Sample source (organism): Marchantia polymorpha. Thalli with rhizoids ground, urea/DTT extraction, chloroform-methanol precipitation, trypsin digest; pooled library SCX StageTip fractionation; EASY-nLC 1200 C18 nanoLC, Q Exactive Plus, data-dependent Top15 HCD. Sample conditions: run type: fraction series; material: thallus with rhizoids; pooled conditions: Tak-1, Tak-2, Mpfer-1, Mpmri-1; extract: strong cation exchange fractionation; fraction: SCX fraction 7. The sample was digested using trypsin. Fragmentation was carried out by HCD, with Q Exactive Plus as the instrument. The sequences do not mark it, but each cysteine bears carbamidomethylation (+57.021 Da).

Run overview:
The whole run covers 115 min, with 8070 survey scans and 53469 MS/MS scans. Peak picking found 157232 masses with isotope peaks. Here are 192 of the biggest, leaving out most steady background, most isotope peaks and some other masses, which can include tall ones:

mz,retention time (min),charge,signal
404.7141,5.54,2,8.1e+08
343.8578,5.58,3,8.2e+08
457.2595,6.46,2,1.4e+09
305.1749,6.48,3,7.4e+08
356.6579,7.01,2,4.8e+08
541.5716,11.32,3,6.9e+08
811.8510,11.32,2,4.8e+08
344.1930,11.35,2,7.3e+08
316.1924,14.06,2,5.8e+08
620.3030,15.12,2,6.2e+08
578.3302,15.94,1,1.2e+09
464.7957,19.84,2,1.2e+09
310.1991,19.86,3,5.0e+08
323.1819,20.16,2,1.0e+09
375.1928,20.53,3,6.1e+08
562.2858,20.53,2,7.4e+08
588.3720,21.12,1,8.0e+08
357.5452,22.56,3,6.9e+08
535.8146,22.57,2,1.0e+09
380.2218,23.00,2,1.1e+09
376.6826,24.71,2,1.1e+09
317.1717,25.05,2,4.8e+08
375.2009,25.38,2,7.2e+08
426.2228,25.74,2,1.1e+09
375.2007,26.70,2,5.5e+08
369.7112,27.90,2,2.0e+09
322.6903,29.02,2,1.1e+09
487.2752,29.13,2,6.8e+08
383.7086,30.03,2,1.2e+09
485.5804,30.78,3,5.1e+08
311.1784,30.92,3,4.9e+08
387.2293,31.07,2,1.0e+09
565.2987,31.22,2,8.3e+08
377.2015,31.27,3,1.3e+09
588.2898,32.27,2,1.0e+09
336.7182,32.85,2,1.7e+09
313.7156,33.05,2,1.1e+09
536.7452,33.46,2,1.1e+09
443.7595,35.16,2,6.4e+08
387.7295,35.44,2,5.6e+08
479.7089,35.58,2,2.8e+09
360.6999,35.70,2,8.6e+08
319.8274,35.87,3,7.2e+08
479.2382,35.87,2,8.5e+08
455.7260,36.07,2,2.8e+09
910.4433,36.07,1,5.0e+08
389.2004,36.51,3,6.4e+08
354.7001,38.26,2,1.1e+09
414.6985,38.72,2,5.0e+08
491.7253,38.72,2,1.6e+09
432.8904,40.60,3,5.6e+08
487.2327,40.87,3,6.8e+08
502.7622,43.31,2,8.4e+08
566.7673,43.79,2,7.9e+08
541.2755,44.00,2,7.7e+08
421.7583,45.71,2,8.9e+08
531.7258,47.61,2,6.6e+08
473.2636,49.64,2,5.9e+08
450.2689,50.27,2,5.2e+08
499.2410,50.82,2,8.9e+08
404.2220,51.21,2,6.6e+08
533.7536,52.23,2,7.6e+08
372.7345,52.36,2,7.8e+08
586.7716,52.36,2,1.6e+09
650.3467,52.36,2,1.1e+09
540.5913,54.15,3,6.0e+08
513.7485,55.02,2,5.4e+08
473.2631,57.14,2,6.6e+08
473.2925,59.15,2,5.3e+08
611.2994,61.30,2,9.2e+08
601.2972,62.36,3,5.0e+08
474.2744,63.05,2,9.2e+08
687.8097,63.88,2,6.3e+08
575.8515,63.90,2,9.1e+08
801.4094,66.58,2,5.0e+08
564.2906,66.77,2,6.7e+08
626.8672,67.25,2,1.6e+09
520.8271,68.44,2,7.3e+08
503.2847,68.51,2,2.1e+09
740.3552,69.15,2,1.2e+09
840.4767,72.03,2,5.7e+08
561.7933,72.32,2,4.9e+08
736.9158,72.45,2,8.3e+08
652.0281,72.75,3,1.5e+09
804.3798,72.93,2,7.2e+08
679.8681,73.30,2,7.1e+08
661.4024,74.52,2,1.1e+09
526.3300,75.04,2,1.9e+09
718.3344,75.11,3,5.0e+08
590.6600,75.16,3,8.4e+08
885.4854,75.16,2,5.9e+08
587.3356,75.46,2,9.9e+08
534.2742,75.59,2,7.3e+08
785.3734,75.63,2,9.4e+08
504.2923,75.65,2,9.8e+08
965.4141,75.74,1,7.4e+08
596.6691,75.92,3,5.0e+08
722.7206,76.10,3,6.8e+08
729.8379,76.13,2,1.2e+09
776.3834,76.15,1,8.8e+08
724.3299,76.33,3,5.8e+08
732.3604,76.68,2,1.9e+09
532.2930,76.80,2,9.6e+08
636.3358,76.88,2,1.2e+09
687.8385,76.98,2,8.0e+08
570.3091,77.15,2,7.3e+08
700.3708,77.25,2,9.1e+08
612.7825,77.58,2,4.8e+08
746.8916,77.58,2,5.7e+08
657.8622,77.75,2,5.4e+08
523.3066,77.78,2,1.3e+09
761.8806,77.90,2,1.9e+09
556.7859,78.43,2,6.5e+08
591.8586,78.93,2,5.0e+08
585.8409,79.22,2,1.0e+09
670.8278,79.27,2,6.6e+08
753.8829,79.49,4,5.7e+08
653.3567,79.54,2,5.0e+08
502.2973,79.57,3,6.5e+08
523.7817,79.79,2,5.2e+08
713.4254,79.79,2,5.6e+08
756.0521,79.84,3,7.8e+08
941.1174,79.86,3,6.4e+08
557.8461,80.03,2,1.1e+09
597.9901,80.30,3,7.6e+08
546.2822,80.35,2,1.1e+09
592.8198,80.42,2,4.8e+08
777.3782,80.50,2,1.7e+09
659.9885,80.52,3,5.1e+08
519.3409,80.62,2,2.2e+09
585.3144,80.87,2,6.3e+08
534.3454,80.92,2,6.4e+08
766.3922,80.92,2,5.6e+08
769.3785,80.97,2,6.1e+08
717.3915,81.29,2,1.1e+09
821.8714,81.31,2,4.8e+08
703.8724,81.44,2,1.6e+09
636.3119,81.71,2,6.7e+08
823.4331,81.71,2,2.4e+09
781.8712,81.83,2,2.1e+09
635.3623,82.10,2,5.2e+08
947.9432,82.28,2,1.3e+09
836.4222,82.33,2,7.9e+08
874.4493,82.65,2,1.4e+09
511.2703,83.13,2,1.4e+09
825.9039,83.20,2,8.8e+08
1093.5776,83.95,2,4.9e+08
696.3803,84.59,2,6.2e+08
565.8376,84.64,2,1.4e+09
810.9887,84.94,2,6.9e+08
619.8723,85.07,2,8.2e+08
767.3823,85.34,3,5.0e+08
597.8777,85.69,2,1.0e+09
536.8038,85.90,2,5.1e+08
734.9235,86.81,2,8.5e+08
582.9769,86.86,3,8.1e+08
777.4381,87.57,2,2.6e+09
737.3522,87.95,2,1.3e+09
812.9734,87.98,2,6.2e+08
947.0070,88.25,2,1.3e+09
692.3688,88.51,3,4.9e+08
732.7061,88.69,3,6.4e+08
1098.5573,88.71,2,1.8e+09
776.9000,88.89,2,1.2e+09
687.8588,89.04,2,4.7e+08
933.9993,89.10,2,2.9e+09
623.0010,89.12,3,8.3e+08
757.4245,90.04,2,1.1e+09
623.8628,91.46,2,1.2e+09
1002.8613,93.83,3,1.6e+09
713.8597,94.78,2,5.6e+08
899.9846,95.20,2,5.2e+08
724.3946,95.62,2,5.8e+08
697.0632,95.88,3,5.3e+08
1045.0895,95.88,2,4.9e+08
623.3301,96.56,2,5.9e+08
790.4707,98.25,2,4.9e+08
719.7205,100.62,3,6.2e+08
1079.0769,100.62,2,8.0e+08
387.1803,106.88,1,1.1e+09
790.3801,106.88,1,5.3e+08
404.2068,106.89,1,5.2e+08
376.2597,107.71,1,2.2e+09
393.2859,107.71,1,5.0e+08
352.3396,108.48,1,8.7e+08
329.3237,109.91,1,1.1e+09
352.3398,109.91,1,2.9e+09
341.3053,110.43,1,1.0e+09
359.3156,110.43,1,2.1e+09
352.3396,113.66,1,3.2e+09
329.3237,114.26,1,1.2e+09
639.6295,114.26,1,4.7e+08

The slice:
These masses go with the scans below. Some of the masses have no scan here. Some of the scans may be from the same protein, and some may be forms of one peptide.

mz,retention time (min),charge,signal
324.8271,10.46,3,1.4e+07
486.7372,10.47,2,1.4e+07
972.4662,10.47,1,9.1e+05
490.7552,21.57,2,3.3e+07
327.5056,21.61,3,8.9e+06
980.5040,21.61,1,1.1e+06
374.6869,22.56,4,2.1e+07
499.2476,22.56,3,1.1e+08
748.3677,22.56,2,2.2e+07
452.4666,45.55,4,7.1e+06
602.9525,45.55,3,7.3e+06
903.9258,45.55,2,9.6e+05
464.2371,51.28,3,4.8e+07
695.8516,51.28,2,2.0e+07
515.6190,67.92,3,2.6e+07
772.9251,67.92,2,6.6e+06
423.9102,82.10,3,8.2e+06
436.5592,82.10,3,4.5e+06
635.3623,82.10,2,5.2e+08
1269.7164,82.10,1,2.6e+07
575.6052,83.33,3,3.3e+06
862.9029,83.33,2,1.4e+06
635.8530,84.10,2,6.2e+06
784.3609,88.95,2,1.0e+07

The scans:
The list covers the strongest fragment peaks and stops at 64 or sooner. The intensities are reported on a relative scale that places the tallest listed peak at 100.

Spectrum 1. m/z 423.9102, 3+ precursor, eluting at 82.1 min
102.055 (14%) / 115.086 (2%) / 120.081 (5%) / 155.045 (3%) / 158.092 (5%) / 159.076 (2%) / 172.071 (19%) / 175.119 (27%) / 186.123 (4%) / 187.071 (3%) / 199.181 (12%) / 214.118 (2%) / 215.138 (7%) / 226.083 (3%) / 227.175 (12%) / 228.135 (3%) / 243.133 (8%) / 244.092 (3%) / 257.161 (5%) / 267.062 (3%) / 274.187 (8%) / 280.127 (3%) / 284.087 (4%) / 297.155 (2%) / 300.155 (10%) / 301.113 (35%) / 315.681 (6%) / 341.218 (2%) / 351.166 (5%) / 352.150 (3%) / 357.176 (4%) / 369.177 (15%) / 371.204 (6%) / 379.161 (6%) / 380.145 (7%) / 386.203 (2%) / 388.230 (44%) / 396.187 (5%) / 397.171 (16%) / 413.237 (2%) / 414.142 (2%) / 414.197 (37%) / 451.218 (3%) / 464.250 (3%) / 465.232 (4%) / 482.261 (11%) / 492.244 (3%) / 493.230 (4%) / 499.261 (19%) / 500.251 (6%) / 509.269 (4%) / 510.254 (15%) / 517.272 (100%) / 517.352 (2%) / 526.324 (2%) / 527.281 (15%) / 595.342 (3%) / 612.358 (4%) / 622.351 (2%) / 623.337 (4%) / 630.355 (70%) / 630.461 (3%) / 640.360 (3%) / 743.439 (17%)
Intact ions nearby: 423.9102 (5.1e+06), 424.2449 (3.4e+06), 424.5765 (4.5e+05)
Putative peptide: NGELLLLENVR
ID confidence: very high, 99%
Source protein: Phosphoglycerate kinase (AXG93_1543s1030, A0A176VXE6)
Fragment matches: 175.119 is y(1) +R | 274.187 is y(2) +V | 388.230 is y(3) +N | 517.272 is y(4) +E | 630.355 is y(5) +L | 315.681 is y(5)++ | 743.439 is y(6) +L | 172.071 is b(2) +NG | 301.113 is b(3) +E | 414.197 is b(4) +L | 527.281 is b(5) +L | 640.360 is b(6) +L | 158.092 is y(1)-NH3 | 257.161 is y(2)-NH3 | 371.204 is y(3)-NH3 | 499.261 is y(4)-H2O | 155.045 is b(2)-NH3 | 284.087 is b(3)-NH3 | 396.187 is b(4)-H2O | 397.171 is b(4)-NH3 | 509.269 is b(5)-H2O | 510.254 is b(5)-NH3 | 622.351 is b(6)-H2O | 623.337 is b(6)-NH3 | 386.203 is a(4) | 159.076 is internal-GE-CO | 186.123 is internal-NV-CO | 187.071 is internal-GE | 199.181 is internal-LL-CO | 214.118 is internal-NV | 215.138 is internal-EL-CO | 226.083 is internal-EN-H2O | 227.175 is internal-LL | 243.133 is internal-EL | 244.092 is internal-EN | 300.155 is internal-GEL | 357.176 is internal-LEN | 413.237 is internal-GELL | 102.055 is imm. E

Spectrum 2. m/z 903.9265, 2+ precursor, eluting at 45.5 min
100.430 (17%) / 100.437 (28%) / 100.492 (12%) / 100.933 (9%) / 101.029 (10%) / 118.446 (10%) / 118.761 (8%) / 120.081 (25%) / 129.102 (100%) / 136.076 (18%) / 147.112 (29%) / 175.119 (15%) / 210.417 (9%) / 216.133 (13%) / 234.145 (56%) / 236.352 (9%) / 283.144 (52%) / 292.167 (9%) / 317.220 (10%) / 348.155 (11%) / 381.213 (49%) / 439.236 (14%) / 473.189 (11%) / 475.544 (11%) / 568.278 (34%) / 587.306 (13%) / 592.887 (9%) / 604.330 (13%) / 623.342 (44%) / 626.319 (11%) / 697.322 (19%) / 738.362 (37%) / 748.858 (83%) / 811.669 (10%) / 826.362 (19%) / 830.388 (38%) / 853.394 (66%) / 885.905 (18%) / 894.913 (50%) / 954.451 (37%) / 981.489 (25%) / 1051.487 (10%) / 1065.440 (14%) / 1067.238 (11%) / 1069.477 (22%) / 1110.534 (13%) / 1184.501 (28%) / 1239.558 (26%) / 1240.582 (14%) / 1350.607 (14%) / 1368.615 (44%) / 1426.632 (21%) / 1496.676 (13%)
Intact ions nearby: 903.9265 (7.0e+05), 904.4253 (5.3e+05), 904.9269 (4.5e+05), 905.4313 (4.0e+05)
Putative peptide: FYKEEEKN(deam)DLEFSK
ID confidence: very high, 99%
Source protein: Phosphoglycerate kinase (AXG93_1543s1030, A0A176VXE6)
Fragment matches: 147.112 is y(1) +K | 234.145 is y(2) +S | 381.213 is y(3) +F | 623.342 is y(5) +LE | 738.362 is y(6) +D | 853.394 is y(7) +N(deam) | 981.489 is y(8) +K | 1110.534 is y(9) +E | 1239.558 is y(10) +E | 1368.615 is y(11) +E | 748.858 is y(12)++ +K | 830.388 is y(13)++ +Y | 439.236 is b(3) +FYK | 568.278 is b(4) +E | 697.322 is b(5) +E | 826.362 is b(6) +E | 954.451 is b(7) +K | 1069.477 is b(8) +N(deam) | 1184.501 is b(9) +D | 1426.632 is b(11) +LE | 129.102 is y(1)-H2O | 216.133 is y(2)-H2O | 1350.607 is y(11)-H2O | 1051.487 is b(8)-H2O | 283.144 is a(2) | 894.913 is precursor-H2O++ | 292.167 is internal-YK | 473.189 is internal-N(deam)DLE | 120.081 is imm. F | 136.076 is imm. Y

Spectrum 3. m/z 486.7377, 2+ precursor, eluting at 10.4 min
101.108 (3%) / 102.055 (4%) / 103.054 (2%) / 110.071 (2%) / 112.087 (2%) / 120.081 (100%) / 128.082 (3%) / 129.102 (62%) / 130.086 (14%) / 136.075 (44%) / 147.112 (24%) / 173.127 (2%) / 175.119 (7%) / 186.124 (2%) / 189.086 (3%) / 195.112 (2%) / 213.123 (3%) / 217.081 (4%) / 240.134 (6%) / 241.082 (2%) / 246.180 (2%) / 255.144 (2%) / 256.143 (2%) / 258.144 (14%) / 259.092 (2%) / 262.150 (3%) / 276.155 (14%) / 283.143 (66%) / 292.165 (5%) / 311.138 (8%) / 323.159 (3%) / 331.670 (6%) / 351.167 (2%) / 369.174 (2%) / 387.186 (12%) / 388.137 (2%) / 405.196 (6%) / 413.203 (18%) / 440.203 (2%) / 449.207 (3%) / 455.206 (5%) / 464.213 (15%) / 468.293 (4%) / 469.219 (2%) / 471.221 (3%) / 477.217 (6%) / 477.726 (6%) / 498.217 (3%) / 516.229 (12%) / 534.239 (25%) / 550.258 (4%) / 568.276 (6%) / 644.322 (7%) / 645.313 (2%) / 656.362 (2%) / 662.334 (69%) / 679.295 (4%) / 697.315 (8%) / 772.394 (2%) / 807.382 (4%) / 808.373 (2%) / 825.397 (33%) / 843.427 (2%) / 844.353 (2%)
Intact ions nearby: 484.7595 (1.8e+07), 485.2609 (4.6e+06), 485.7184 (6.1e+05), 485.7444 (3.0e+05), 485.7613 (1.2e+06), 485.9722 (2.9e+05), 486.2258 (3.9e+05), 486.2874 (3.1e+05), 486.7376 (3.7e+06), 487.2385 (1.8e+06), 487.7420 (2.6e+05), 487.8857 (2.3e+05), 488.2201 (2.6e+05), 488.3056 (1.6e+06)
Compared with scan 2, this peptide measures about 834.38 Da lighter. Shared peaks include that scan's b(4), b(5) and y(1). Shifted by that mass, divided by the ion's charge: that scan's y(9) to 276.155 (y(2) here), y(11) to 534.239 (y(4) here), y(12)++ to 331.670 (y(5)++ here), y(13)++ to 413.203 (y(6)++ here).
Putative peptide: FYKEEEK
ID confidence: very high, 99%
Source protein: Phosphoglycerate kinase (AXG93_1543s1030, A0A176VXE6)
Fragment matches: 147.112 is y(1) +K | 276.155 is y(2) +E | 405.196 is y(3) +E | 534.239 is y(4) +E | 662.334 is y(5) +K | 331.670 is y(5)++ | 825.397 is y(6) +Y | 413.203 is y(6)++ | 311.138 is b(2) +FY | 568.276 is b(4) +KE | 697.315 is b(5) +E | 129.102 is y(1)-H2O | 130.086 is y(1)-NH3 | 258.144 is y(2)-H2O | 387.186 is y(3)-H2O | 516.229 is y(4)-H2O | 644.322 is y(5)-H2O | 645.313 is y(5)-NH3 | 323.159 is y(5)-NH3++ | 807.382 is y(6)-H2O | 808.373 is y(6)-NH3 | 283.143 is a(2) | 477.726 is precursor-H2O++ | 241.082 is internal-EE-H2O | 259.092 is internal-EE | 292.165 is internal-YK | 388.137 is internal-EEE | 101.108 is imm. K | 102.055 is imm. E | 120.081 is imm. F | 136.075 is imm. Y

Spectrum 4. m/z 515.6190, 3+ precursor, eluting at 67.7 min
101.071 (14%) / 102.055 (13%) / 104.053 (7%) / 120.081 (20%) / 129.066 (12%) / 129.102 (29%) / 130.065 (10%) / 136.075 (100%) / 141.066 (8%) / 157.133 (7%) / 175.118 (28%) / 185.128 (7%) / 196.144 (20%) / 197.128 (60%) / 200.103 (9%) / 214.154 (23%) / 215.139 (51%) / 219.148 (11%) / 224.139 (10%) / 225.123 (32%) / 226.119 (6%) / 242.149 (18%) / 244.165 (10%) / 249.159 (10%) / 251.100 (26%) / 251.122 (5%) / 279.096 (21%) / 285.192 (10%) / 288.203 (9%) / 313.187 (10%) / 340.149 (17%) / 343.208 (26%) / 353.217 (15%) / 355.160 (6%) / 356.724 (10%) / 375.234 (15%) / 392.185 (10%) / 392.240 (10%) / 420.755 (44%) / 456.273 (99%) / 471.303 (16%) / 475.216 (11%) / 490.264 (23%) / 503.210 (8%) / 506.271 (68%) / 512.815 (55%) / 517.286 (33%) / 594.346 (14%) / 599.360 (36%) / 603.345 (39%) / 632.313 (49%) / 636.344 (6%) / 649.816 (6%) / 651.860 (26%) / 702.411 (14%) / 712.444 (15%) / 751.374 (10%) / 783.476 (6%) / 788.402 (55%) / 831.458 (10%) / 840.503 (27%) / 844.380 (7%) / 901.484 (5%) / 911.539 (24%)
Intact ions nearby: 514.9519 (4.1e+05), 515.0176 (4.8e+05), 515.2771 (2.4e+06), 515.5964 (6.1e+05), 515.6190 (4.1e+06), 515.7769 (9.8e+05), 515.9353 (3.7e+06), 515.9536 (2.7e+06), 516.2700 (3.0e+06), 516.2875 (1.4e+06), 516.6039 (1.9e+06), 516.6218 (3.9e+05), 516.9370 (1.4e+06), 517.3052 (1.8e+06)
Putative peptide: ELDYLAGAIQKPAR
ID confidence: very high, 99%
Source protein: Phosphoglycerate kinase (AXG93_1543s1030, A0A176VXE6)
Fragment matches: 175.118 is y(1) +R | 343.208 is y(3) +PA | 471.303 is y(4) +K | 599.360 is y(5) +Q | 712.444 is y(6) +I | 356.724 is y(6)++ | 783.476 is y(7) +A | 392.240 is y(7)++ | 840.503 is y(8) +G | 420.755 is y(8)++ | 911.539 is y(9) +A | 456.273 is y(9)++ | 512.815 is y(10)++ +L | 594.346 is y(11)++ +Y | 651.860 is y(12)++ +D | 225.123 is b(2)-H2O | 340.149 is b(3)-H2O | 503.210 is b(4)-H2O | 102.055 is a(1) | 215.139 is a(2) | 129.066 is internal-AG | 157.133 is internal-LA-CO | 185.128 is internal-LA | 200.103 is internal-AGA | 214.154 is internal-IQ-CO | 242.149 is internal-IQ | 251.100 is internal-DY-CO | 279.096 is internal-DY | 313.187 is internal-AIQ | 101.071 is imm. Q | 136.075 is imm. Y

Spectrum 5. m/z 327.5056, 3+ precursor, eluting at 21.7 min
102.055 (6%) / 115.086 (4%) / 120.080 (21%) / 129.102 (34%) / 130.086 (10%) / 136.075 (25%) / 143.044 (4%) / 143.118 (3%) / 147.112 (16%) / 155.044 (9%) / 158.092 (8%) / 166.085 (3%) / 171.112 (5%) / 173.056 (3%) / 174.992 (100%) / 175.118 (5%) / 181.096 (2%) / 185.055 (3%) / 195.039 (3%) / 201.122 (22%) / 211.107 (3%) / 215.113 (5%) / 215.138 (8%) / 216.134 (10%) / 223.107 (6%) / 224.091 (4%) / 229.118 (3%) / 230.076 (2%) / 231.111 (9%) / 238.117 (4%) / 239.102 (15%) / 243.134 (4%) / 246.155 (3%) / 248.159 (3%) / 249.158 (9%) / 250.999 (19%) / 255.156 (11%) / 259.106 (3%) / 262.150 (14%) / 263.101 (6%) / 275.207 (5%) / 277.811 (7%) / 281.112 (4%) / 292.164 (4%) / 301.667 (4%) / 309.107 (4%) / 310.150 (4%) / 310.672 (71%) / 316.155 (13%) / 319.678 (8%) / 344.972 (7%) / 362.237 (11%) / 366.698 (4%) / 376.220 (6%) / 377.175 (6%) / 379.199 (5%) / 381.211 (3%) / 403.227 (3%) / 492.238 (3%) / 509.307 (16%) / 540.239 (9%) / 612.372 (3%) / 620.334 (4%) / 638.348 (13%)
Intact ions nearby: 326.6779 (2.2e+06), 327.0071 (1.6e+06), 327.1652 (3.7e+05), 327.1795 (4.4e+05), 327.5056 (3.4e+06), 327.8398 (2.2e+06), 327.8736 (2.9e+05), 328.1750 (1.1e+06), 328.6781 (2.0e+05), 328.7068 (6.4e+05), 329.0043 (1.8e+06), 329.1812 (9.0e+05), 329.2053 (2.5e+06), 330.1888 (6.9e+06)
Putative peptide: NDLEFSKK
ID confidence: very high, 99%
Source protein: Phosphoglycerate kinase (AXG93_1543s1030, A0A176VXE6)
Fragment matches: 147.112 is y(1) +K | 275.207 is y(2) +K | 362.237 is y(3) +S | 509.307 is y(4) +F | 255.156 is y(4)++ | 638.348 is y(5) +E | 319.678 is y(5)++ | 376.220 is y(6)++ +L | 230.076 is b(2) +ND | 129.102 is y(1)-H2O | 130.086 is y(1)-NH3 | 246.155 is y(4)-H2O++ | 620.334 is y(5)-H2O | 310.672 is y(5)-H2O++ | 102.055 is imm. E | 120.080 is imm. F

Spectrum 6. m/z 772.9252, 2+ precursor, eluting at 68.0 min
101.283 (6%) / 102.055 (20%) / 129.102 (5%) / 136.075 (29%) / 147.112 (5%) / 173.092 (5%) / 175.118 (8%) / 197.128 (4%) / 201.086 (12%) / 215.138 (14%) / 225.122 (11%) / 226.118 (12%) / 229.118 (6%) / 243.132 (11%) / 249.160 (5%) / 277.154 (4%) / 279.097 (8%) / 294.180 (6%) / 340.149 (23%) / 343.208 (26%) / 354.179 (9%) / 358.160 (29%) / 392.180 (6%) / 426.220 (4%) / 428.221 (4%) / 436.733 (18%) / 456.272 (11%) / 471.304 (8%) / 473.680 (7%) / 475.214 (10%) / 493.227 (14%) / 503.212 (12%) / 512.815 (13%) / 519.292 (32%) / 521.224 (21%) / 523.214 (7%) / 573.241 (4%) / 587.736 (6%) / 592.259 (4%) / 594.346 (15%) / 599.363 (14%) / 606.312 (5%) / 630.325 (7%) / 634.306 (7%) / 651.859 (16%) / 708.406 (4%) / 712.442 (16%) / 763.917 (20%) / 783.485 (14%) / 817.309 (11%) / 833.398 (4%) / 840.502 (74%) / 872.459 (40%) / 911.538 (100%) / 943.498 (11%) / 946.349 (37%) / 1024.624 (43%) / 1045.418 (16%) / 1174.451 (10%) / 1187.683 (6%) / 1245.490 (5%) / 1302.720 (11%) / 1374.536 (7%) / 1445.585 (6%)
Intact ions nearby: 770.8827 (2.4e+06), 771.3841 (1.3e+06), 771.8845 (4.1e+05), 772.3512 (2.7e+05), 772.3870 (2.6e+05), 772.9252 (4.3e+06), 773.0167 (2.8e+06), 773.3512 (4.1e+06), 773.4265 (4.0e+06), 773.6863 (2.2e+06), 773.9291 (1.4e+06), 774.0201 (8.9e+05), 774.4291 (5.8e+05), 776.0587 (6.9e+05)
Same neutral mass as scan 4, in a different charge state and at about the same time. The peaks in common include that scan's y(6), y(7), y(8), y(9), y(9)++, y(10)++, y(11)++ and y(12)++.
Putative peptide: ELDYLAGAIQKPAR
ID confidence: very high, 99%
Source protein: Phosphoglycerate kinase (AXG93_1543s1030, A0A176VXE6)
Fragment matches: 175.118 is y(1) +R | 343.208 is y(3) +PA | 471.304 is y(4) +K | 599.363 is y(5) +Q | 712.442 is y(6) +I | 783.485 is y(7) +A | 840.502 is y(8) +G | 911.538 is y(9) +A | 456.272 is y(9)++ | 1024.624 is y(10) +L | 512.815 is y(10)++ | 1187.683 is y(11) +Y | 594.346 is y(11)++ | 1302.720 is y(12) +D | 651.859 is y(12)++ | 708.406 is y(13)++ +L | 243.132 is b(2) +EL | 358.160 is b(3) +D | 521.224 is b(4) +Y | 634.306 is b(5) +L | 833.398 is b(8) +AGA | 225.122 is b(2)-H2O | 340.149 is b(3)-H2O | 503.212 is b(4)-H2O | 102.055 is a(1) | 215.138 is a(2) | 493.227 is a(4) | 606.312 is a(5) | 763.917 is precursor-H2O++ | 229.118 is internal-LD | 249.160 is internal-YL-CO | 277.154 is internal-YL | 279.097 is internal-DY | 392.180 is internal-LDY | 136.075 is imm. Y

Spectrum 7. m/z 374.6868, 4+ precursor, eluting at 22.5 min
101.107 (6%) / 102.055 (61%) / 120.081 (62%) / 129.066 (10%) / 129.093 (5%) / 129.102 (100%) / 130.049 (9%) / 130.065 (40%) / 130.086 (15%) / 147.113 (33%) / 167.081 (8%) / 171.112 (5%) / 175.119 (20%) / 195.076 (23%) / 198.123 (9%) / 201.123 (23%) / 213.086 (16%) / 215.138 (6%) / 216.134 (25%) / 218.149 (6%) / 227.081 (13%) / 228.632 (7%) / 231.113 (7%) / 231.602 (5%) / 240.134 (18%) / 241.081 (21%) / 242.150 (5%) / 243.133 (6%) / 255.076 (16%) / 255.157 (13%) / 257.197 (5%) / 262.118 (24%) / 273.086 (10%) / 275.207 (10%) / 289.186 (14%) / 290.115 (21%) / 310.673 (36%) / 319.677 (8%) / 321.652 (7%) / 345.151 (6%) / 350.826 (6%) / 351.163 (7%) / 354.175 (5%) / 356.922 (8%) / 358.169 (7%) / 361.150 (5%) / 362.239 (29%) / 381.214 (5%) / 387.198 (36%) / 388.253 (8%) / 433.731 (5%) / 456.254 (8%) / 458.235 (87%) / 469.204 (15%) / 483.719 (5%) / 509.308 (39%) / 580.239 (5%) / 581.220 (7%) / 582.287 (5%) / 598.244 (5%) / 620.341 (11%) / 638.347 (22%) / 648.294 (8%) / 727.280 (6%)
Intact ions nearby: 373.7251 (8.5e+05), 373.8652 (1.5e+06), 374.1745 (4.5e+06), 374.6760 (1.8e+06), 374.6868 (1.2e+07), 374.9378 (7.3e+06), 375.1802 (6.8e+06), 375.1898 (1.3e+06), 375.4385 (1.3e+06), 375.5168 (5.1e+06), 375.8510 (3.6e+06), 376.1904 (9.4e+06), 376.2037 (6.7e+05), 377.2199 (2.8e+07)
Against scan 5, this peptide measures about 515.22 Da heavier. Recurring here: scan 5's y(1), y(2), y(3), y(4), y(4)++, y(5) and y(5)++.
Putative peptide: EEEKNDLEFSKK
ID confidence: very high, 99%
Source protein: Phosphoglycerate kinase (AXG93_1543s1030, A0A176VXE6)
Fragment matches: 147.113 is y(1) +K | 275.207 is y(2) +K | 362.239 is y(3) +S | 509.308 is y(4) +F | 255.157 is y(4)++ | 638.347 is y(5) +E | 319.677 is y(5)++ | 433.731 is y(7)++ +DL | 129.102 is y(1)-H2O | 130.086 is y(1)-NH3 | 257.197 is y(2)-H2O | 620.341 is y(5)-H2O | 310.673 is y(5)-H2O++ | 241.081 is b(2)-H2O | 727.280 is b(6)-H2O | 102.055 is a(1) | 358.169 is internal-KND | 101.107 is imm. K | 120.081 is imm. F

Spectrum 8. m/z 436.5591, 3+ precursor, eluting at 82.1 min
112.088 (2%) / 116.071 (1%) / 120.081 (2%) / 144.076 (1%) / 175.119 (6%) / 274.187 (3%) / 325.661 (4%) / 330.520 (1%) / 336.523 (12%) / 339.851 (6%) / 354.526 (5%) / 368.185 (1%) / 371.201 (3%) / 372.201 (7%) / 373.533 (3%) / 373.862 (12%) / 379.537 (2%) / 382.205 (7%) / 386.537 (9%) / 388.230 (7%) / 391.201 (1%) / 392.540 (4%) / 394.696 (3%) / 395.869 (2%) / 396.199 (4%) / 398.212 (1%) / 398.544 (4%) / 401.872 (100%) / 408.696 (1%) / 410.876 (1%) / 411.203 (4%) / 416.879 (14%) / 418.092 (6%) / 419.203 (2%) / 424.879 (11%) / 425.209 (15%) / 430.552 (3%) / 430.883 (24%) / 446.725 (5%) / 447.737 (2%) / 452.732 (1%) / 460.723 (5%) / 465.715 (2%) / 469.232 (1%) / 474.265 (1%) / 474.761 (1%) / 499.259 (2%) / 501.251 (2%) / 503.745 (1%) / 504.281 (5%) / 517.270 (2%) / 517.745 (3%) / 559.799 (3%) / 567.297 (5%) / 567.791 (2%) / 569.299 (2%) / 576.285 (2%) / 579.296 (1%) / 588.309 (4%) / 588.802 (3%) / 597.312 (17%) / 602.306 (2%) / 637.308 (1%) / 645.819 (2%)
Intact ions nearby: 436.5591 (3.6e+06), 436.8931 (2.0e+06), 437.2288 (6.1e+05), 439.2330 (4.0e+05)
Compared with scan 1, this peptide measures about 37.95 Da heavier. Recurring here: scan 1's y(1), y(2) and y(3).
Putative peptide: NGELLLLENVR plus a calcium ion in place of two protons (+37.947 Da), site not determined
ID confidence: high, 90%
Source protein: Phosphoglycerate kinase (AXG93_1543s1030, A0A176VXE6)
Fragment matches: 175.119 is y(1) +R | 274.187 is y(2) +V | 388.230 is y(3) +N | 391.201 is y(6)++ +LLE(ca) | 447.737 is y(7)++ +L | 504.281 is y(8)++ +L | 336.523 is y(8)+++ | 379.537 is y(9)+++ +E | 597.312 is y(10)++ +G | 398.544 is y(10)+++ | 371.201 is y(3)-NH3 | 559.799 is y(9)-H2O++ | 588.309 is y(10)-H2O++ | 588.802 is y(10)-NH3++ | 144.076 is a(2) | 430.552 is precursor-H2O+++ | 430.883 is precursor-NH3+++ | 112.088 is imm. R-NH3

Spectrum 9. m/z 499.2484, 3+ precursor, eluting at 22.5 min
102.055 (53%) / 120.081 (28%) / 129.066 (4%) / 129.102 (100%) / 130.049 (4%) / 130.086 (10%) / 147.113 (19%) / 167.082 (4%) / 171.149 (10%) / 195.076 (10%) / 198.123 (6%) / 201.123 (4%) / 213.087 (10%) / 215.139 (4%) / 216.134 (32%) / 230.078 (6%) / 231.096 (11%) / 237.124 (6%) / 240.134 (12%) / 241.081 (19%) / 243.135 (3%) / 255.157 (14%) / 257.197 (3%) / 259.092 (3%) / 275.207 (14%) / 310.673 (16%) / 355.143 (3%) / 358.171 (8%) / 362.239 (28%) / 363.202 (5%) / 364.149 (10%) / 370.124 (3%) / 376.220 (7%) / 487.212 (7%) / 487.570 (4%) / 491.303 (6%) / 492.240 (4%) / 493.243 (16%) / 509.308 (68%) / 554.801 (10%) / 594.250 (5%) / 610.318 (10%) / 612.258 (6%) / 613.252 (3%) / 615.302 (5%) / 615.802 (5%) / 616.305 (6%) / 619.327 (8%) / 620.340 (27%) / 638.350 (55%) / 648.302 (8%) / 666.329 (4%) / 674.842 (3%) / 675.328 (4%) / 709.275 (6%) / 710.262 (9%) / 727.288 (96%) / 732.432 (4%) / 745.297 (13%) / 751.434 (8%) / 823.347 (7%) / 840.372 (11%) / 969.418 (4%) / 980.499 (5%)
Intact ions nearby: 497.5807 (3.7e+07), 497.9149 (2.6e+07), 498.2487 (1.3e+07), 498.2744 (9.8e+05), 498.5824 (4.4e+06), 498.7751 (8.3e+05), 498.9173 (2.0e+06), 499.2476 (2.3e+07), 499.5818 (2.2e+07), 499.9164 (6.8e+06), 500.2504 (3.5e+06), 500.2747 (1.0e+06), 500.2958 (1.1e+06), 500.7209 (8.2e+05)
Same neutral mass as scan 7, at another charge and at about the same time. The peaks in common include scan 7's y(1), y(2), y(3), y(4), y(4)++ and y(5).
Putative peptide: EEEKNDLEFSKK
ID confidence: very high, 99%
Source protein: Phosphoglycerate kinase (AXG93_1543s1030, A0A176VXE6)
Fragment matches: 147.113 is y(1) +K | 275.207 is y(2) +K | 362.239 is y(3) +S | 509.308 is y(4) +F | 255.157 is y(4)++ | 638.350 is y(5) +E | 751.434 is y(6) +L | 376.220 is y(6)++ | 980.499 is y(8) +ND | 554.801 is y(9)++ +K | 619.327 is y(10)++ +E | 259.092 is b(2) +EE | 745.297 is b(6) | 129.102 is y(1)-H2O | 130.086 is y(1)-NH3 | 257.197 is y(2)-H2O | 620.340 is y(5)-H2O | 310.673 is y(5)-H2O++ | 610.318 is y(10)-H2O++ | 674.842 is y(11)-H2O++ | 675.328 is y(11)-NH3++ | 241.081 is b(2)-H2O | 370.124 is b(3)-H2O | 612.258 is b(5)-H2O | 727.288 is b(6)-H2O | 364.149 is b(6)-H2O++ | 840.372 is b(7)-H2O | 969.418 is b(8)-H2O | 102.055 is a(1) | 231.096 is a(2) | 493.243 is precursor-H2O+++ | 198.123 is internal-SK-H2O | 215.139 is internal-LE-CO | 216.134 is internal-SK | 230.078 is internal-ND | 243.135 is internal-LE | 358.171 is internal-KND | 363.202 is internal-FSK | 487.212 is internal-EKND | 120.081 is imm. F

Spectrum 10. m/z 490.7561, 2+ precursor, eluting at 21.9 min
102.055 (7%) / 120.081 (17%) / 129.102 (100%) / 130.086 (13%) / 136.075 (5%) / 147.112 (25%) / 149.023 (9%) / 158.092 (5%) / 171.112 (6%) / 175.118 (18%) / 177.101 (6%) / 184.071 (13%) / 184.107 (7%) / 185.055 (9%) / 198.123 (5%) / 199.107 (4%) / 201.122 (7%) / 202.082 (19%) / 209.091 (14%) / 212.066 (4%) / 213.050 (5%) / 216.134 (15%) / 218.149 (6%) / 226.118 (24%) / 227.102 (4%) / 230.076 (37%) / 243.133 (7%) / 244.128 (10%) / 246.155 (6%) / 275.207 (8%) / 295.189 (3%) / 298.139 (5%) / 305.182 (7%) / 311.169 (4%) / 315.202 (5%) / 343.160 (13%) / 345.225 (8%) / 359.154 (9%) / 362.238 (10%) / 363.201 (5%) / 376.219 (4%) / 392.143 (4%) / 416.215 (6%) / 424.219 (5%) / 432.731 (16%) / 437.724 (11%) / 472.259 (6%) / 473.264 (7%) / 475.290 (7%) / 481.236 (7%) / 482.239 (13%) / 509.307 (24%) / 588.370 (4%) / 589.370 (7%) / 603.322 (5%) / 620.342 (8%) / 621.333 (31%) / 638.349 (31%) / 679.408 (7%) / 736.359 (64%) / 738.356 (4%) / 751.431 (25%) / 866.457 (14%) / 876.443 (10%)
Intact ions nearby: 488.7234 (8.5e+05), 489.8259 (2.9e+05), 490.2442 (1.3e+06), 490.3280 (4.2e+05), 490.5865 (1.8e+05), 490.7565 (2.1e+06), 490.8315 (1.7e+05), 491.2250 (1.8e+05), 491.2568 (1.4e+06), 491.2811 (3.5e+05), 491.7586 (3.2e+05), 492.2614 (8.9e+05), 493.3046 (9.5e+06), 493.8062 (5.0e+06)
Same neutral mass as scan 5, at another charge and at about the same time. Recurring here: scan 5's b(2), y(1), y(2), y(3), y(4), y(5) and y(6)++.
Putative peptide: NDLEFSKK
ID confidence: very high, 99%
Source protein: Phosphoglycerate kinase (AXG93_1543s1030, A0A176VXE6)
Fragment matches: 147.112 is y(1) +K | 275.207 is y(2) +K | 362.238 is y(3) +S | 509.307 is y(4) +F | 638.349 is y(5) +E | 751.431 is y(6) +L | 376.219 is y(6)++ | 866.457 is y(7) +D | 230.076 is b(2) +ND | 343.160 is b(3) +L | 129.102 is y(1)-H2O | 130.086 is y(1)-NH3 | 620.342 is y(5)-H2O | 212.066 is b(2)-H2O | 213.050 is b(2)-NH3 | 202.082 is a(2) | 482.239 is precursor-NH3++ | 363.201 is internal-FSK | 102.055 is imm. E | 120.081 is imm. F

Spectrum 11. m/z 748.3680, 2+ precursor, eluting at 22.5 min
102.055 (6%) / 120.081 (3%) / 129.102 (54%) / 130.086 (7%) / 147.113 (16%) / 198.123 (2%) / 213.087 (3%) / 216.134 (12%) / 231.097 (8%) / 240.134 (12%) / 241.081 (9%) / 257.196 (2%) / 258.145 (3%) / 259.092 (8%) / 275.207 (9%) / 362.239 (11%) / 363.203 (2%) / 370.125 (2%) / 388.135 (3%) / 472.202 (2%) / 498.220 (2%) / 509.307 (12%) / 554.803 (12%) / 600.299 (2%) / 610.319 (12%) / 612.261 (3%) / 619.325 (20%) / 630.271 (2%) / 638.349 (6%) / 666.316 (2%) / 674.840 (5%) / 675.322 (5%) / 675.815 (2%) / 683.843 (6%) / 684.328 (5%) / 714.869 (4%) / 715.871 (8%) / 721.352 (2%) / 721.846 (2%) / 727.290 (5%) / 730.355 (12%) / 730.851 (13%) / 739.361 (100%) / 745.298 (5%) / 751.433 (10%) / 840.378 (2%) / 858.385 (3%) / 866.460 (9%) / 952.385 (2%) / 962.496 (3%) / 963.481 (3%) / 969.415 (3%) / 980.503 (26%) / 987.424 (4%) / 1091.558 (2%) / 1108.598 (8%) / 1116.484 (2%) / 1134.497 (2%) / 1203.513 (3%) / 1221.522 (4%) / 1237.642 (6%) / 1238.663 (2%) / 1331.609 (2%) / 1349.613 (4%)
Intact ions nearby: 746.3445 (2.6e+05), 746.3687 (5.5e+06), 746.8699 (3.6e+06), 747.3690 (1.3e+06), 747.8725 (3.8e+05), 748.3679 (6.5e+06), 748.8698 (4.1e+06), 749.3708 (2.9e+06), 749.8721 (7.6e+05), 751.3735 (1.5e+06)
Same neutral mass as scan 9, in a different charge state and at about the same time. Shared peaks include that scan's y(2), y(3), y(4), y(5), y(6), y(8), y(9)++ and y(10)++.
Putative peptide: EEEKNDLEFSKK
ID confidence: very high, 99%
Source protein: Phosphoglycerate kinase (AXG93_1543s1030, A0A176VXE6)
Fragment matches: 147.113 is y(1) +K | 275.207 is y(2) +K | 362.239 is y(3) +S | 509.307 is y(4) +F | 638.349 is y(5) +E | 751.433 is y(6) +L | 866.460 is y(7) +D | 980.503 is y(8) +N | 1108.598 is y(9) +K | 554.803 is y(9)++ | 1237.642 is y(10) +E | 619.325 is y(10)++ | 683.843 is y(11)++ +E | 259.092 is b(2) +EE | 388.135 is b(3) +E | 630.271 is b(5) +KN | 745.298 is b(6) +D | 858.385 is b(7) +L | 987.424 is b(8) +E | 1134.497 is b(9) +F | 1221.522 is b(10) +S | 1349.613 is b(11) +K | 129.102 is y(1)-H2O | 130.086 is y(1)-NH3 | 257.196 is y(2)-H2O | 962.496 is y(8)-H2O | 963.481 is y(8)-NH3 | 610.319 is y(10)-H2O++ | 674.840 is y(11)-H2O++ | 241.081 is b(2)-H2O | 370.125 is b(3)-H2O | 498.220 is b(4)-H2O | 612.261 is b(5)-H2O | 727.290 is b(6)-H2O | 840.378 is b(7)-H2O | 969.415 is b(8)-H2O | 1116.484 is b(9)-H2O | 1203.513 is b(10)-H2O | 1331.609 is b(11)-H2O | 102.055 is a(1) | 231.097 is a(2) | 739.361 is precursor-H2O++ | 198.123 is internal-SK-H2O | 216.134 is internal-SK | 240.134 is internal-EK-H2O | 258.145 is internal-EK | 363.203 is internal-FSK | 472.202 is internal-NDLE | 120.081 is imm. F

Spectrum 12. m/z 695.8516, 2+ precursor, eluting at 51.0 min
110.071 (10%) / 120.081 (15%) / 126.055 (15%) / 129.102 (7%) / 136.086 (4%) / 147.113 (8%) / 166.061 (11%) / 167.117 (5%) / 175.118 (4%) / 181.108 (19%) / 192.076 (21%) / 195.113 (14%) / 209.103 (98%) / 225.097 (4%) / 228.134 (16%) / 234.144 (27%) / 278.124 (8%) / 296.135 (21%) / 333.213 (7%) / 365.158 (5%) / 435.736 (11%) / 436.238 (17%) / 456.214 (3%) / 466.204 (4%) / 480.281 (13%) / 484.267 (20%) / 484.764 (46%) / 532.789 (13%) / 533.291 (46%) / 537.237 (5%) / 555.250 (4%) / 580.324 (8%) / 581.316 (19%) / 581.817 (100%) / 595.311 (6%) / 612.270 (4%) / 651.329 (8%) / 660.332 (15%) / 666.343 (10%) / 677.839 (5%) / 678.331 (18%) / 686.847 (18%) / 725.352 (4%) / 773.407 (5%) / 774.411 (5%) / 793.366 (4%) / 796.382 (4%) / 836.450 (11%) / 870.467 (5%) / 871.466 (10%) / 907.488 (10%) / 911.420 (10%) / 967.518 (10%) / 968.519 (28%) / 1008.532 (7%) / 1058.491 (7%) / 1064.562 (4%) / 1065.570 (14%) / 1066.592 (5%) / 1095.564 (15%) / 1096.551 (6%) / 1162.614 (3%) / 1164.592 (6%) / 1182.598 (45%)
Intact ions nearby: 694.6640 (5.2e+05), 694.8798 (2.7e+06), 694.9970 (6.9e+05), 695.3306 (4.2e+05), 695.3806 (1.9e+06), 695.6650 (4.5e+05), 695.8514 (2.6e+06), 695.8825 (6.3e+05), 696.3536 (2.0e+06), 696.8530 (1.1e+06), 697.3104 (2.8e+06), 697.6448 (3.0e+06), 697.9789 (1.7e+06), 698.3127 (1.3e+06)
Putative peptide: AHSSTAGIADFVSK
ID confidence: very high, 99%
Source protein: Phosphoglycerate kinase (AXG93_1543s1030, A0A176VXE6)
Fragment matches: 147.113 is y(1) +K | 234.144 is y(2) +S | 333.213 is y(3) +V | 480.281 is y(4) +F | 595.311 is y(5) +D | 666.343 is y(6) +A | 836.450 is y(8) +GI | 907.488 is y(9) +A | 1008.532 is y(10) +T | 1095.564 is y(11) +S | 1182.598 is y(12) +S | 660.332 is y(13)++ +H | 209.103 is b(2) +AH | 296.135 is b(3) +S | 555.250 is b(6) +STA | 612.270 is b(7) +G | 725.352 is b(8) +I | 911.420 is b(10) +AD | 456.214 is b(10)++ | 1058.491 is b(11) +F | 129.102 is y(1)-H2O | 1164.592 is y(12)-H2O | 651.329 is y(13)-H2O++ | 278.124 is b(3)-H2O | 365.158 is b(4)-H2O | 466.204 is b(5)-H2O | 537.237 is b(6)-H2O | 181.108 is a(2) | 686.847 is precursor-H2O++ | 225.097 is internal-HS | 110.071 is imm. H | 120.081 is imm. F

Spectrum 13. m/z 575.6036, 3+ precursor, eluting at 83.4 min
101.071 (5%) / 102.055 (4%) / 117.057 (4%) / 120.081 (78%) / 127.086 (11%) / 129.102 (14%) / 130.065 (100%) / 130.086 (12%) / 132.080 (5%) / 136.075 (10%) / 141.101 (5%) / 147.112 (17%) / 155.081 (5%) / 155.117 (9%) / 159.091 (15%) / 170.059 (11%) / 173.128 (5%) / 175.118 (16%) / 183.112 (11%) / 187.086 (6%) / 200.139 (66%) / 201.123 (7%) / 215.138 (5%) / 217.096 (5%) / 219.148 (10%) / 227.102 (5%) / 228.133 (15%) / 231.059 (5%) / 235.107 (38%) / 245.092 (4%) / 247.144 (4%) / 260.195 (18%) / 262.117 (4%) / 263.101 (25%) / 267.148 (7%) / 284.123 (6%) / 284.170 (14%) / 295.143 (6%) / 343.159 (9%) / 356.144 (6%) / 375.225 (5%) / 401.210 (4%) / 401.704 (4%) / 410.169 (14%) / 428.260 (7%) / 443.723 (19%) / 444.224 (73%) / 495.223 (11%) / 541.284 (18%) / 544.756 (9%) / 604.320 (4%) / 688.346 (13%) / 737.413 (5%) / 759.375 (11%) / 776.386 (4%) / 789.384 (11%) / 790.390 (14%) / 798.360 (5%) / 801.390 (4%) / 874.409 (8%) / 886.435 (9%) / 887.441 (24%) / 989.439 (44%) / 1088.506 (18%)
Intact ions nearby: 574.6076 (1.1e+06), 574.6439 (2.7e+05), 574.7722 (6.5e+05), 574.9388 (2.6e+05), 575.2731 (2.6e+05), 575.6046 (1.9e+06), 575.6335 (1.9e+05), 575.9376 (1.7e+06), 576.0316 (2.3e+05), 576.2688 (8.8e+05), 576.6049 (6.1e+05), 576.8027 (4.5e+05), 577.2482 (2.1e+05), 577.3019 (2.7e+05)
Putative peptide: NIDFFVN(deam)DAFGTAHR
ID confidence: very high, 99%
Source protein: Phosphoglycerate kinase (AXG93_1543s1030, A0A176VXE6)
Fragment matches: 175.118 is y(1) +R | 541.284 is y(5) | 688.346 is y(6) +F | 874.409 is y(8) +DA | 989.439 is y(9) +N(deam) | 495.223 is y(9)++ | 1088.506 is y(10) +V | 544.756 is y(10)++ | 228.133 is b(2) +NI | 343.159 is b(3) +D | 200.139 is a(2) | 410.169 is internal-DFF | 120.081 is imm. F

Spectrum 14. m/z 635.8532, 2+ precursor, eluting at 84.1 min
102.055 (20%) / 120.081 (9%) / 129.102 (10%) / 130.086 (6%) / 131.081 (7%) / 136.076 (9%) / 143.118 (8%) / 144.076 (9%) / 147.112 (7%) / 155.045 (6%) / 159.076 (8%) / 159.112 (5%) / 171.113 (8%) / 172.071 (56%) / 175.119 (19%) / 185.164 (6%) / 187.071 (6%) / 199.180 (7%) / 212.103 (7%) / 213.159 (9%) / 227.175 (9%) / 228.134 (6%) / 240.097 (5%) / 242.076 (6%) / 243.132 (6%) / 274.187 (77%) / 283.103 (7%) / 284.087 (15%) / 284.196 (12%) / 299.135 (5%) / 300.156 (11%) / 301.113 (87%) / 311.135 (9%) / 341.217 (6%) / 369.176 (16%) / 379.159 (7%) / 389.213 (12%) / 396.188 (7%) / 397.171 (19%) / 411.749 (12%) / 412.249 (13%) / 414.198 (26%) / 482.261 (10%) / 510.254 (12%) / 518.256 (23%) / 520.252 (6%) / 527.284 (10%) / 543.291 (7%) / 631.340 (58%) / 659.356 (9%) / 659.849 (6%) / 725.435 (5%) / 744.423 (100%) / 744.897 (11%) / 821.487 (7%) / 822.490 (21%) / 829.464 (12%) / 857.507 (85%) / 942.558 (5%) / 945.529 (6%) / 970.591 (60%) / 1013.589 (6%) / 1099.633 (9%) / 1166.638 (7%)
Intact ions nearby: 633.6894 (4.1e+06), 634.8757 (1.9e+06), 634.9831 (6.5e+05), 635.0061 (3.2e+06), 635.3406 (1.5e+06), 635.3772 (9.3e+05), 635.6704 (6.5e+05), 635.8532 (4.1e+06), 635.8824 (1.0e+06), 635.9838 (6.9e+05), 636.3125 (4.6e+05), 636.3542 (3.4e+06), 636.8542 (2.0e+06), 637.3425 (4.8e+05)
Compared with scan 1, this peptide measures about 0.98 Da heavier. Shared peaks include that scan's b(2), b(3), b(4), b(5), y(1) and y(2). Moved by the same mass: that scan's y(3) to 389.213, y(4) to 518.256, y(5) to 631.340, y(6) to 744.423.
Putative peptide: NGELLLLEN(deam)VR
ID confidence: very high, 99%
Source protein: Phosphoglycerate kinase (AXG93_1543s1030, A0A176VXE6)
Fragment matches: 175.119 is y(1) +R | 274.187 is y(2) +V | 389.213 is y(3) +N(deam) | 518.256 is y(4) +E | 631.340 is y(5) +L | 744.423 is y(6) +L | 857.507 is y(7) +L | 970.591 is y(8) +L | 1099.633 is y(9) +E | 172.071 is b(2) +NG | 301.113 is b(3) +E | 414.198 is b(4) +L | 527.284 is b(5) +L | 155.045 is b(2)-NH3 | 283.103 is b(3)-H2O | 284.087 is b(3)-NH3 | 396.188 is b(4)-H2O | 397.171 is b(4)-NH3 | 510.254 is b(5)-NH3 | 144.076 is a(2) | 159.076 is internal-GE-CO | 187.071 is internal-GE | 199.180 is internal-LL-CO | 227.175 is internal-LL | 243.132 is internal-EL | 300.156 is internal-GEL | 102.055 is imm. E

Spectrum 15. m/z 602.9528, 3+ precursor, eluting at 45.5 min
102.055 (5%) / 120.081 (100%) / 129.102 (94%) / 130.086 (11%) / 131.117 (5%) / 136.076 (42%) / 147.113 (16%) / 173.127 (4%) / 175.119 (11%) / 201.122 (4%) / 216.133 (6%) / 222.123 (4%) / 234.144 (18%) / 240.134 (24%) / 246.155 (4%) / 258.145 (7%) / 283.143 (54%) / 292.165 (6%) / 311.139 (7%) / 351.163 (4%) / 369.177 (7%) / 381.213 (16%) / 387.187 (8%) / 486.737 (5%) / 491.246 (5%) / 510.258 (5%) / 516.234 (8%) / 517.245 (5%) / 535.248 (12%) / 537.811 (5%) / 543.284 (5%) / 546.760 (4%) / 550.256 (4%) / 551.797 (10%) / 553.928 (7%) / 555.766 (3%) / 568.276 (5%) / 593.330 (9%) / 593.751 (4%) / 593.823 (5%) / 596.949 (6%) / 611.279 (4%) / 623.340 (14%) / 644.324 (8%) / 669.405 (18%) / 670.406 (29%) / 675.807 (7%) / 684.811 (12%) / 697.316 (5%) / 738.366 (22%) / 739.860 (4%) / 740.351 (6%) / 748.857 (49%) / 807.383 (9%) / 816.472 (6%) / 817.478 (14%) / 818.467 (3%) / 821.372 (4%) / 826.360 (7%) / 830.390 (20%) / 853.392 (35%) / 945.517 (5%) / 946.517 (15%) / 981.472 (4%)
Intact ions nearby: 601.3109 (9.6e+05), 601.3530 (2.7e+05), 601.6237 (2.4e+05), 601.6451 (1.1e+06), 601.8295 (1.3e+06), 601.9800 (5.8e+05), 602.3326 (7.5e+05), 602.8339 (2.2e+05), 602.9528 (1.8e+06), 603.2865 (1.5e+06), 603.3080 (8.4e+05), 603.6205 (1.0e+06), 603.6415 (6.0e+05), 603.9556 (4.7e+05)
The same neutral mass as scan 2, in a different charge state and at about the same time. Shared peaks include that scan's y(1), y(2), y(3), y(5), y(6), y(7), y(12)++ and y(13)++.
Putative peptide: FYKEEEKN(deam)DLEFSK
ID confidence: very high, 99%
Source protein: Phosphoglycerate kinase (AXG93_1543s1030, A0A176VXE6)
Fragment matches: 147.113 is y(1) +K | 234.144 is y(2) +S | 381.213 is y(3) +F | 510.258 is y(4) +E | 623.340 is y(5) +L | 738.366 is y(6) +D | 853.392 is y(7) +N(deam) | 491.246 is y(8)++ +K | 555.766 is y(9)++ +E | 684.811 is y(11)++ +EE | 748.857 is y(12)++ +K | 830.390 is y(13)++ +Y | 553.928 is y(13)+++ | 311.139 is b(2) +FY | 568.276 is b(4) +KE | 697.316 is b(5) +E | 826.360 is b(6) +E | 535.248 is b(8)++ +KN(deam) | 129.102 is y(1)-H2O | 130.086 is y(1)-NH3 | 216.133 is y(2)-H2O | 546.760 is y(9)-H2O++ | 611.279 is y(10)-H2O++ | 675.807 is y(11)-H2O++ | 739.860 is y(12)-H2O++ | 740.351 is y(12)-NH3++ | 283.143 is a(2) | 596.949 is precursor-H2O+++ | 240.134 is internal-KE-H2O | 258.145 is internal-KE | 292.165 is internal-YK | 369.177 is internal-KEE-H2O | 387.187 is internal-KEE | 102.055 is imm. E | 120.081 is imm. F | 136.076 is imm. Y

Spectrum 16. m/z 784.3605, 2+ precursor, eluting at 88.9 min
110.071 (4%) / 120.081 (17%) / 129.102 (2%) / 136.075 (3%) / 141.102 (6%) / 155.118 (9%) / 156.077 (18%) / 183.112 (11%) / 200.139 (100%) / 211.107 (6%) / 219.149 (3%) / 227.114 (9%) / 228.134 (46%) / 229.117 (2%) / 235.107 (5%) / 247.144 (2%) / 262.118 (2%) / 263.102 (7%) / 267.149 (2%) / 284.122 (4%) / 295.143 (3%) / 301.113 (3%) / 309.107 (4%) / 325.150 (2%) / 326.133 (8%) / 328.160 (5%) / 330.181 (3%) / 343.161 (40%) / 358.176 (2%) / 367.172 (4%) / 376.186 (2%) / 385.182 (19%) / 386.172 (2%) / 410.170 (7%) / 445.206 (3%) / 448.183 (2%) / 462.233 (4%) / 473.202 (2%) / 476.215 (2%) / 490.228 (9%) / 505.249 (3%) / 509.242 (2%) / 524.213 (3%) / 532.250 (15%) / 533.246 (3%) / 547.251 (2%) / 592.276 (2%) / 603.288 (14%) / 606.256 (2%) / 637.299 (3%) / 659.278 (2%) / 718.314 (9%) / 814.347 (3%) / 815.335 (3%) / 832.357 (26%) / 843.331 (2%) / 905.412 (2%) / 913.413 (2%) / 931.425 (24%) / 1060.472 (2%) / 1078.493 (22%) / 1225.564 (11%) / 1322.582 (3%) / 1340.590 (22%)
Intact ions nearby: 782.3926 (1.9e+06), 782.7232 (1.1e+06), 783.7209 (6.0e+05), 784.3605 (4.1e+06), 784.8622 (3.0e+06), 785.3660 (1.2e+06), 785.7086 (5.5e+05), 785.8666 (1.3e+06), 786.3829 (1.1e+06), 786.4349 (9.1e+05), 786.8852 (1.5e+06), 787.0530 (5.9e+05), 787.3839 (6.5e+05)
Compared with scan 13, the neutral mass is about 157.08 Da lighter. The peaks in common include scan 13's b(2) and b(3). Shifted by that mass: scan 13's y(9) to 832.357 (y(8) here), y(10) to 931.425 (y(9) here).
Putative peptide: NIDFFVNDAFGTAH
ID confidence: very high, 99%
Source protein: Phosphoglycerate kinase (AXG93_1543s1030, A0A176VXE6)
Fragment matches: 156.077 is y(1) +H | 227.114 is y(2) +A | 328.160 is y(3) +T | 385.182 is y(4) +G | 532.250 is y(5) +F | 603.288 is y(6) +A | 718.314 is y(7) +D | 832.357 is y(8) +N | 931.425 is y(9) +V | 1078.493 is y(10) +F | 1225.564 is y(11) +F | 1340.590 is y(12) +D | 228.134 is b(2) +NI | 343.161 is b(3) +D | 490.228 is b(4) +F | 637.299 is b(5) +F | 367.172 is y(4)-H2O | 814.347 is y(8)-H2O | 815.335 is y(8)-NH3 | 913.413 is y(9)-H2O | 1322.582 is y(12)-H2O | 211.107 is b(2)-NH3 | 325.150 is b(3)-H2O | 326.133 is b(3)-NH3 | 473.202 is b(4)-NH3 | 200.139 is a(2) | 462.233 is a(4) | 219.149 is internal-FV-CO | 229.117 is internal-ID | 235.107 is internal-DF-CO | 247.144 is internal-FV | 263.102 is internal-DF | 267.149 is internal-FF-CO | 295.143 is internal-FF | 301.113 is internal-NDA | 376.186 is internal-IDF | 410.170 is internal-DFF | 448.183 is internal-NDAF | 476.215 is internal-FVND | 509.242 is internal-DFFV | 110.071 is imm. H | 120.081 is imm. F

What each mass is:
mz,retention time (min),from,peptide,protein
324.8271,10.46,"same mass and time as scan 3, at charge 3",FYKEEEK,Phosphoglycerate kinase (A0A176VXE6)
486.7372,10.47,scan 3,FYKEEEK,Phosphoglycerate kinase (A0A176VXE6)
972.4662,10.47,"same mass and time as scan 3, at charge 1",FYKEEEK,Phosphoglycerate kinase (A0A176VXE6)
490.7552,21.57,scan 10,NDLEFSKK,Phosphoglycerate kinase (A0A176VXE6)
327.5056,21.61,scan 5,NDLEFSKK,Phosphoglycerate kinase (A0A176VXE6)
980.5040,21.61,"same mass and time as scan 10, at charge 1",NDLEFSKK,Phosphoglycerate kinase (A0A176VXE6)
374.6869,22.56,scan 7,EEEKNDLEFSKK,Phosphoglycerate kinase (A0A176VXE6)
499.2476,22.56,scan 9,EEEKNDLEFSKK,Phosphoglycerate kinase (A0A176VXE6)
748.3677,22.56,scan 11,EEEKNDLEFSKK,Phosphoglycerate kinase (A0A176VXE6)
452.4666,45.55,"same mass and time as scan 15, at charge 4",FYKEEEKN(deam)DLEFSK,Phosphoglycerate kinase (A0A176VXE6)
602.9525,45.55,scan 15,FYKEEEKN(deam)DLEFSK,Phosphoglycerate kinase (A0A176VXE6)
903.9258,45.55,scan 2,FYKEEEKN(deam)DLEFSK,Phosphoglycerate kinase (A0A176VXE6)
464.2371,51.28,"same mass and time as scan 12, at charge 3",AHSSTAGIADFVSK,Phosphoglycerate kinase (A0A176VXE6)
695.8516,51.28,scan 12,AHSSTAGIADFVSK,Phosphoglycerate kinase (A0A176VXE6)
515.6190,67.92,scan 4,ELDYLAGAIQKPAR,Phosphoglycerate kinase (A0A176VXE6)
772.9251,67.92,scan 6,ELDYLAGAIQKPAR,Phosphoglycerate kinase (A0A176VXE6)
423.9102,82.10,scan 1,NGELLLLENVR,Phosphoglycerate kinase (A0A176VXE6)
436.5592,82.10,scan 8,"NGELLLLENVR and a calcium ion in place of two protons (+37.947 Da), position not fixed by the fragments",Phosphoglycerate kinase (A0A176VXE6)
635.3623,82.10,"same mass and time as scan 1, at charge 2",NGELLLLENVR,Phosphoglycerate kinase (A0A176VXE6)
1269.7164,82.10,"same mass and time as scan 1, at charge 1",NGELLLLENVR,Phosphoglycerate kinase (A0A176VXE6)
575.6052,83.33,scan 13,NIDFFVN(deam)DAFGTAHR,Phosphoglycerate kinase (A0A176VXE6)
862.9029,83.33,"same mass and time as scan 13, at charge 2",NIDFFVN(deam)DAFGTAHR,Phosphoglycerate kinase (A0A176VXE6)
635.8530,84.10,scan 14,NGELLLLEN(deam)VR,Phosphoglycerate kinase (A0A176VXE6)
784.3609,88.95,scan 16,NIDFFVNDAFGTAH,Phosphoglycerate kinase (A0A176VXE6)

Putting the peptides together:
- Scans 1, 2, 3, 4, 5, 6, 7, 8, 9, 10, 11, 12, 13, 14, 15 and 16: 9 peptides of Phosphoglycerate kinase (AXG93_1543s1030, A0A176VXE6). These scans cover residues 209-234, 238-266 and 276-289 of its 502 residues.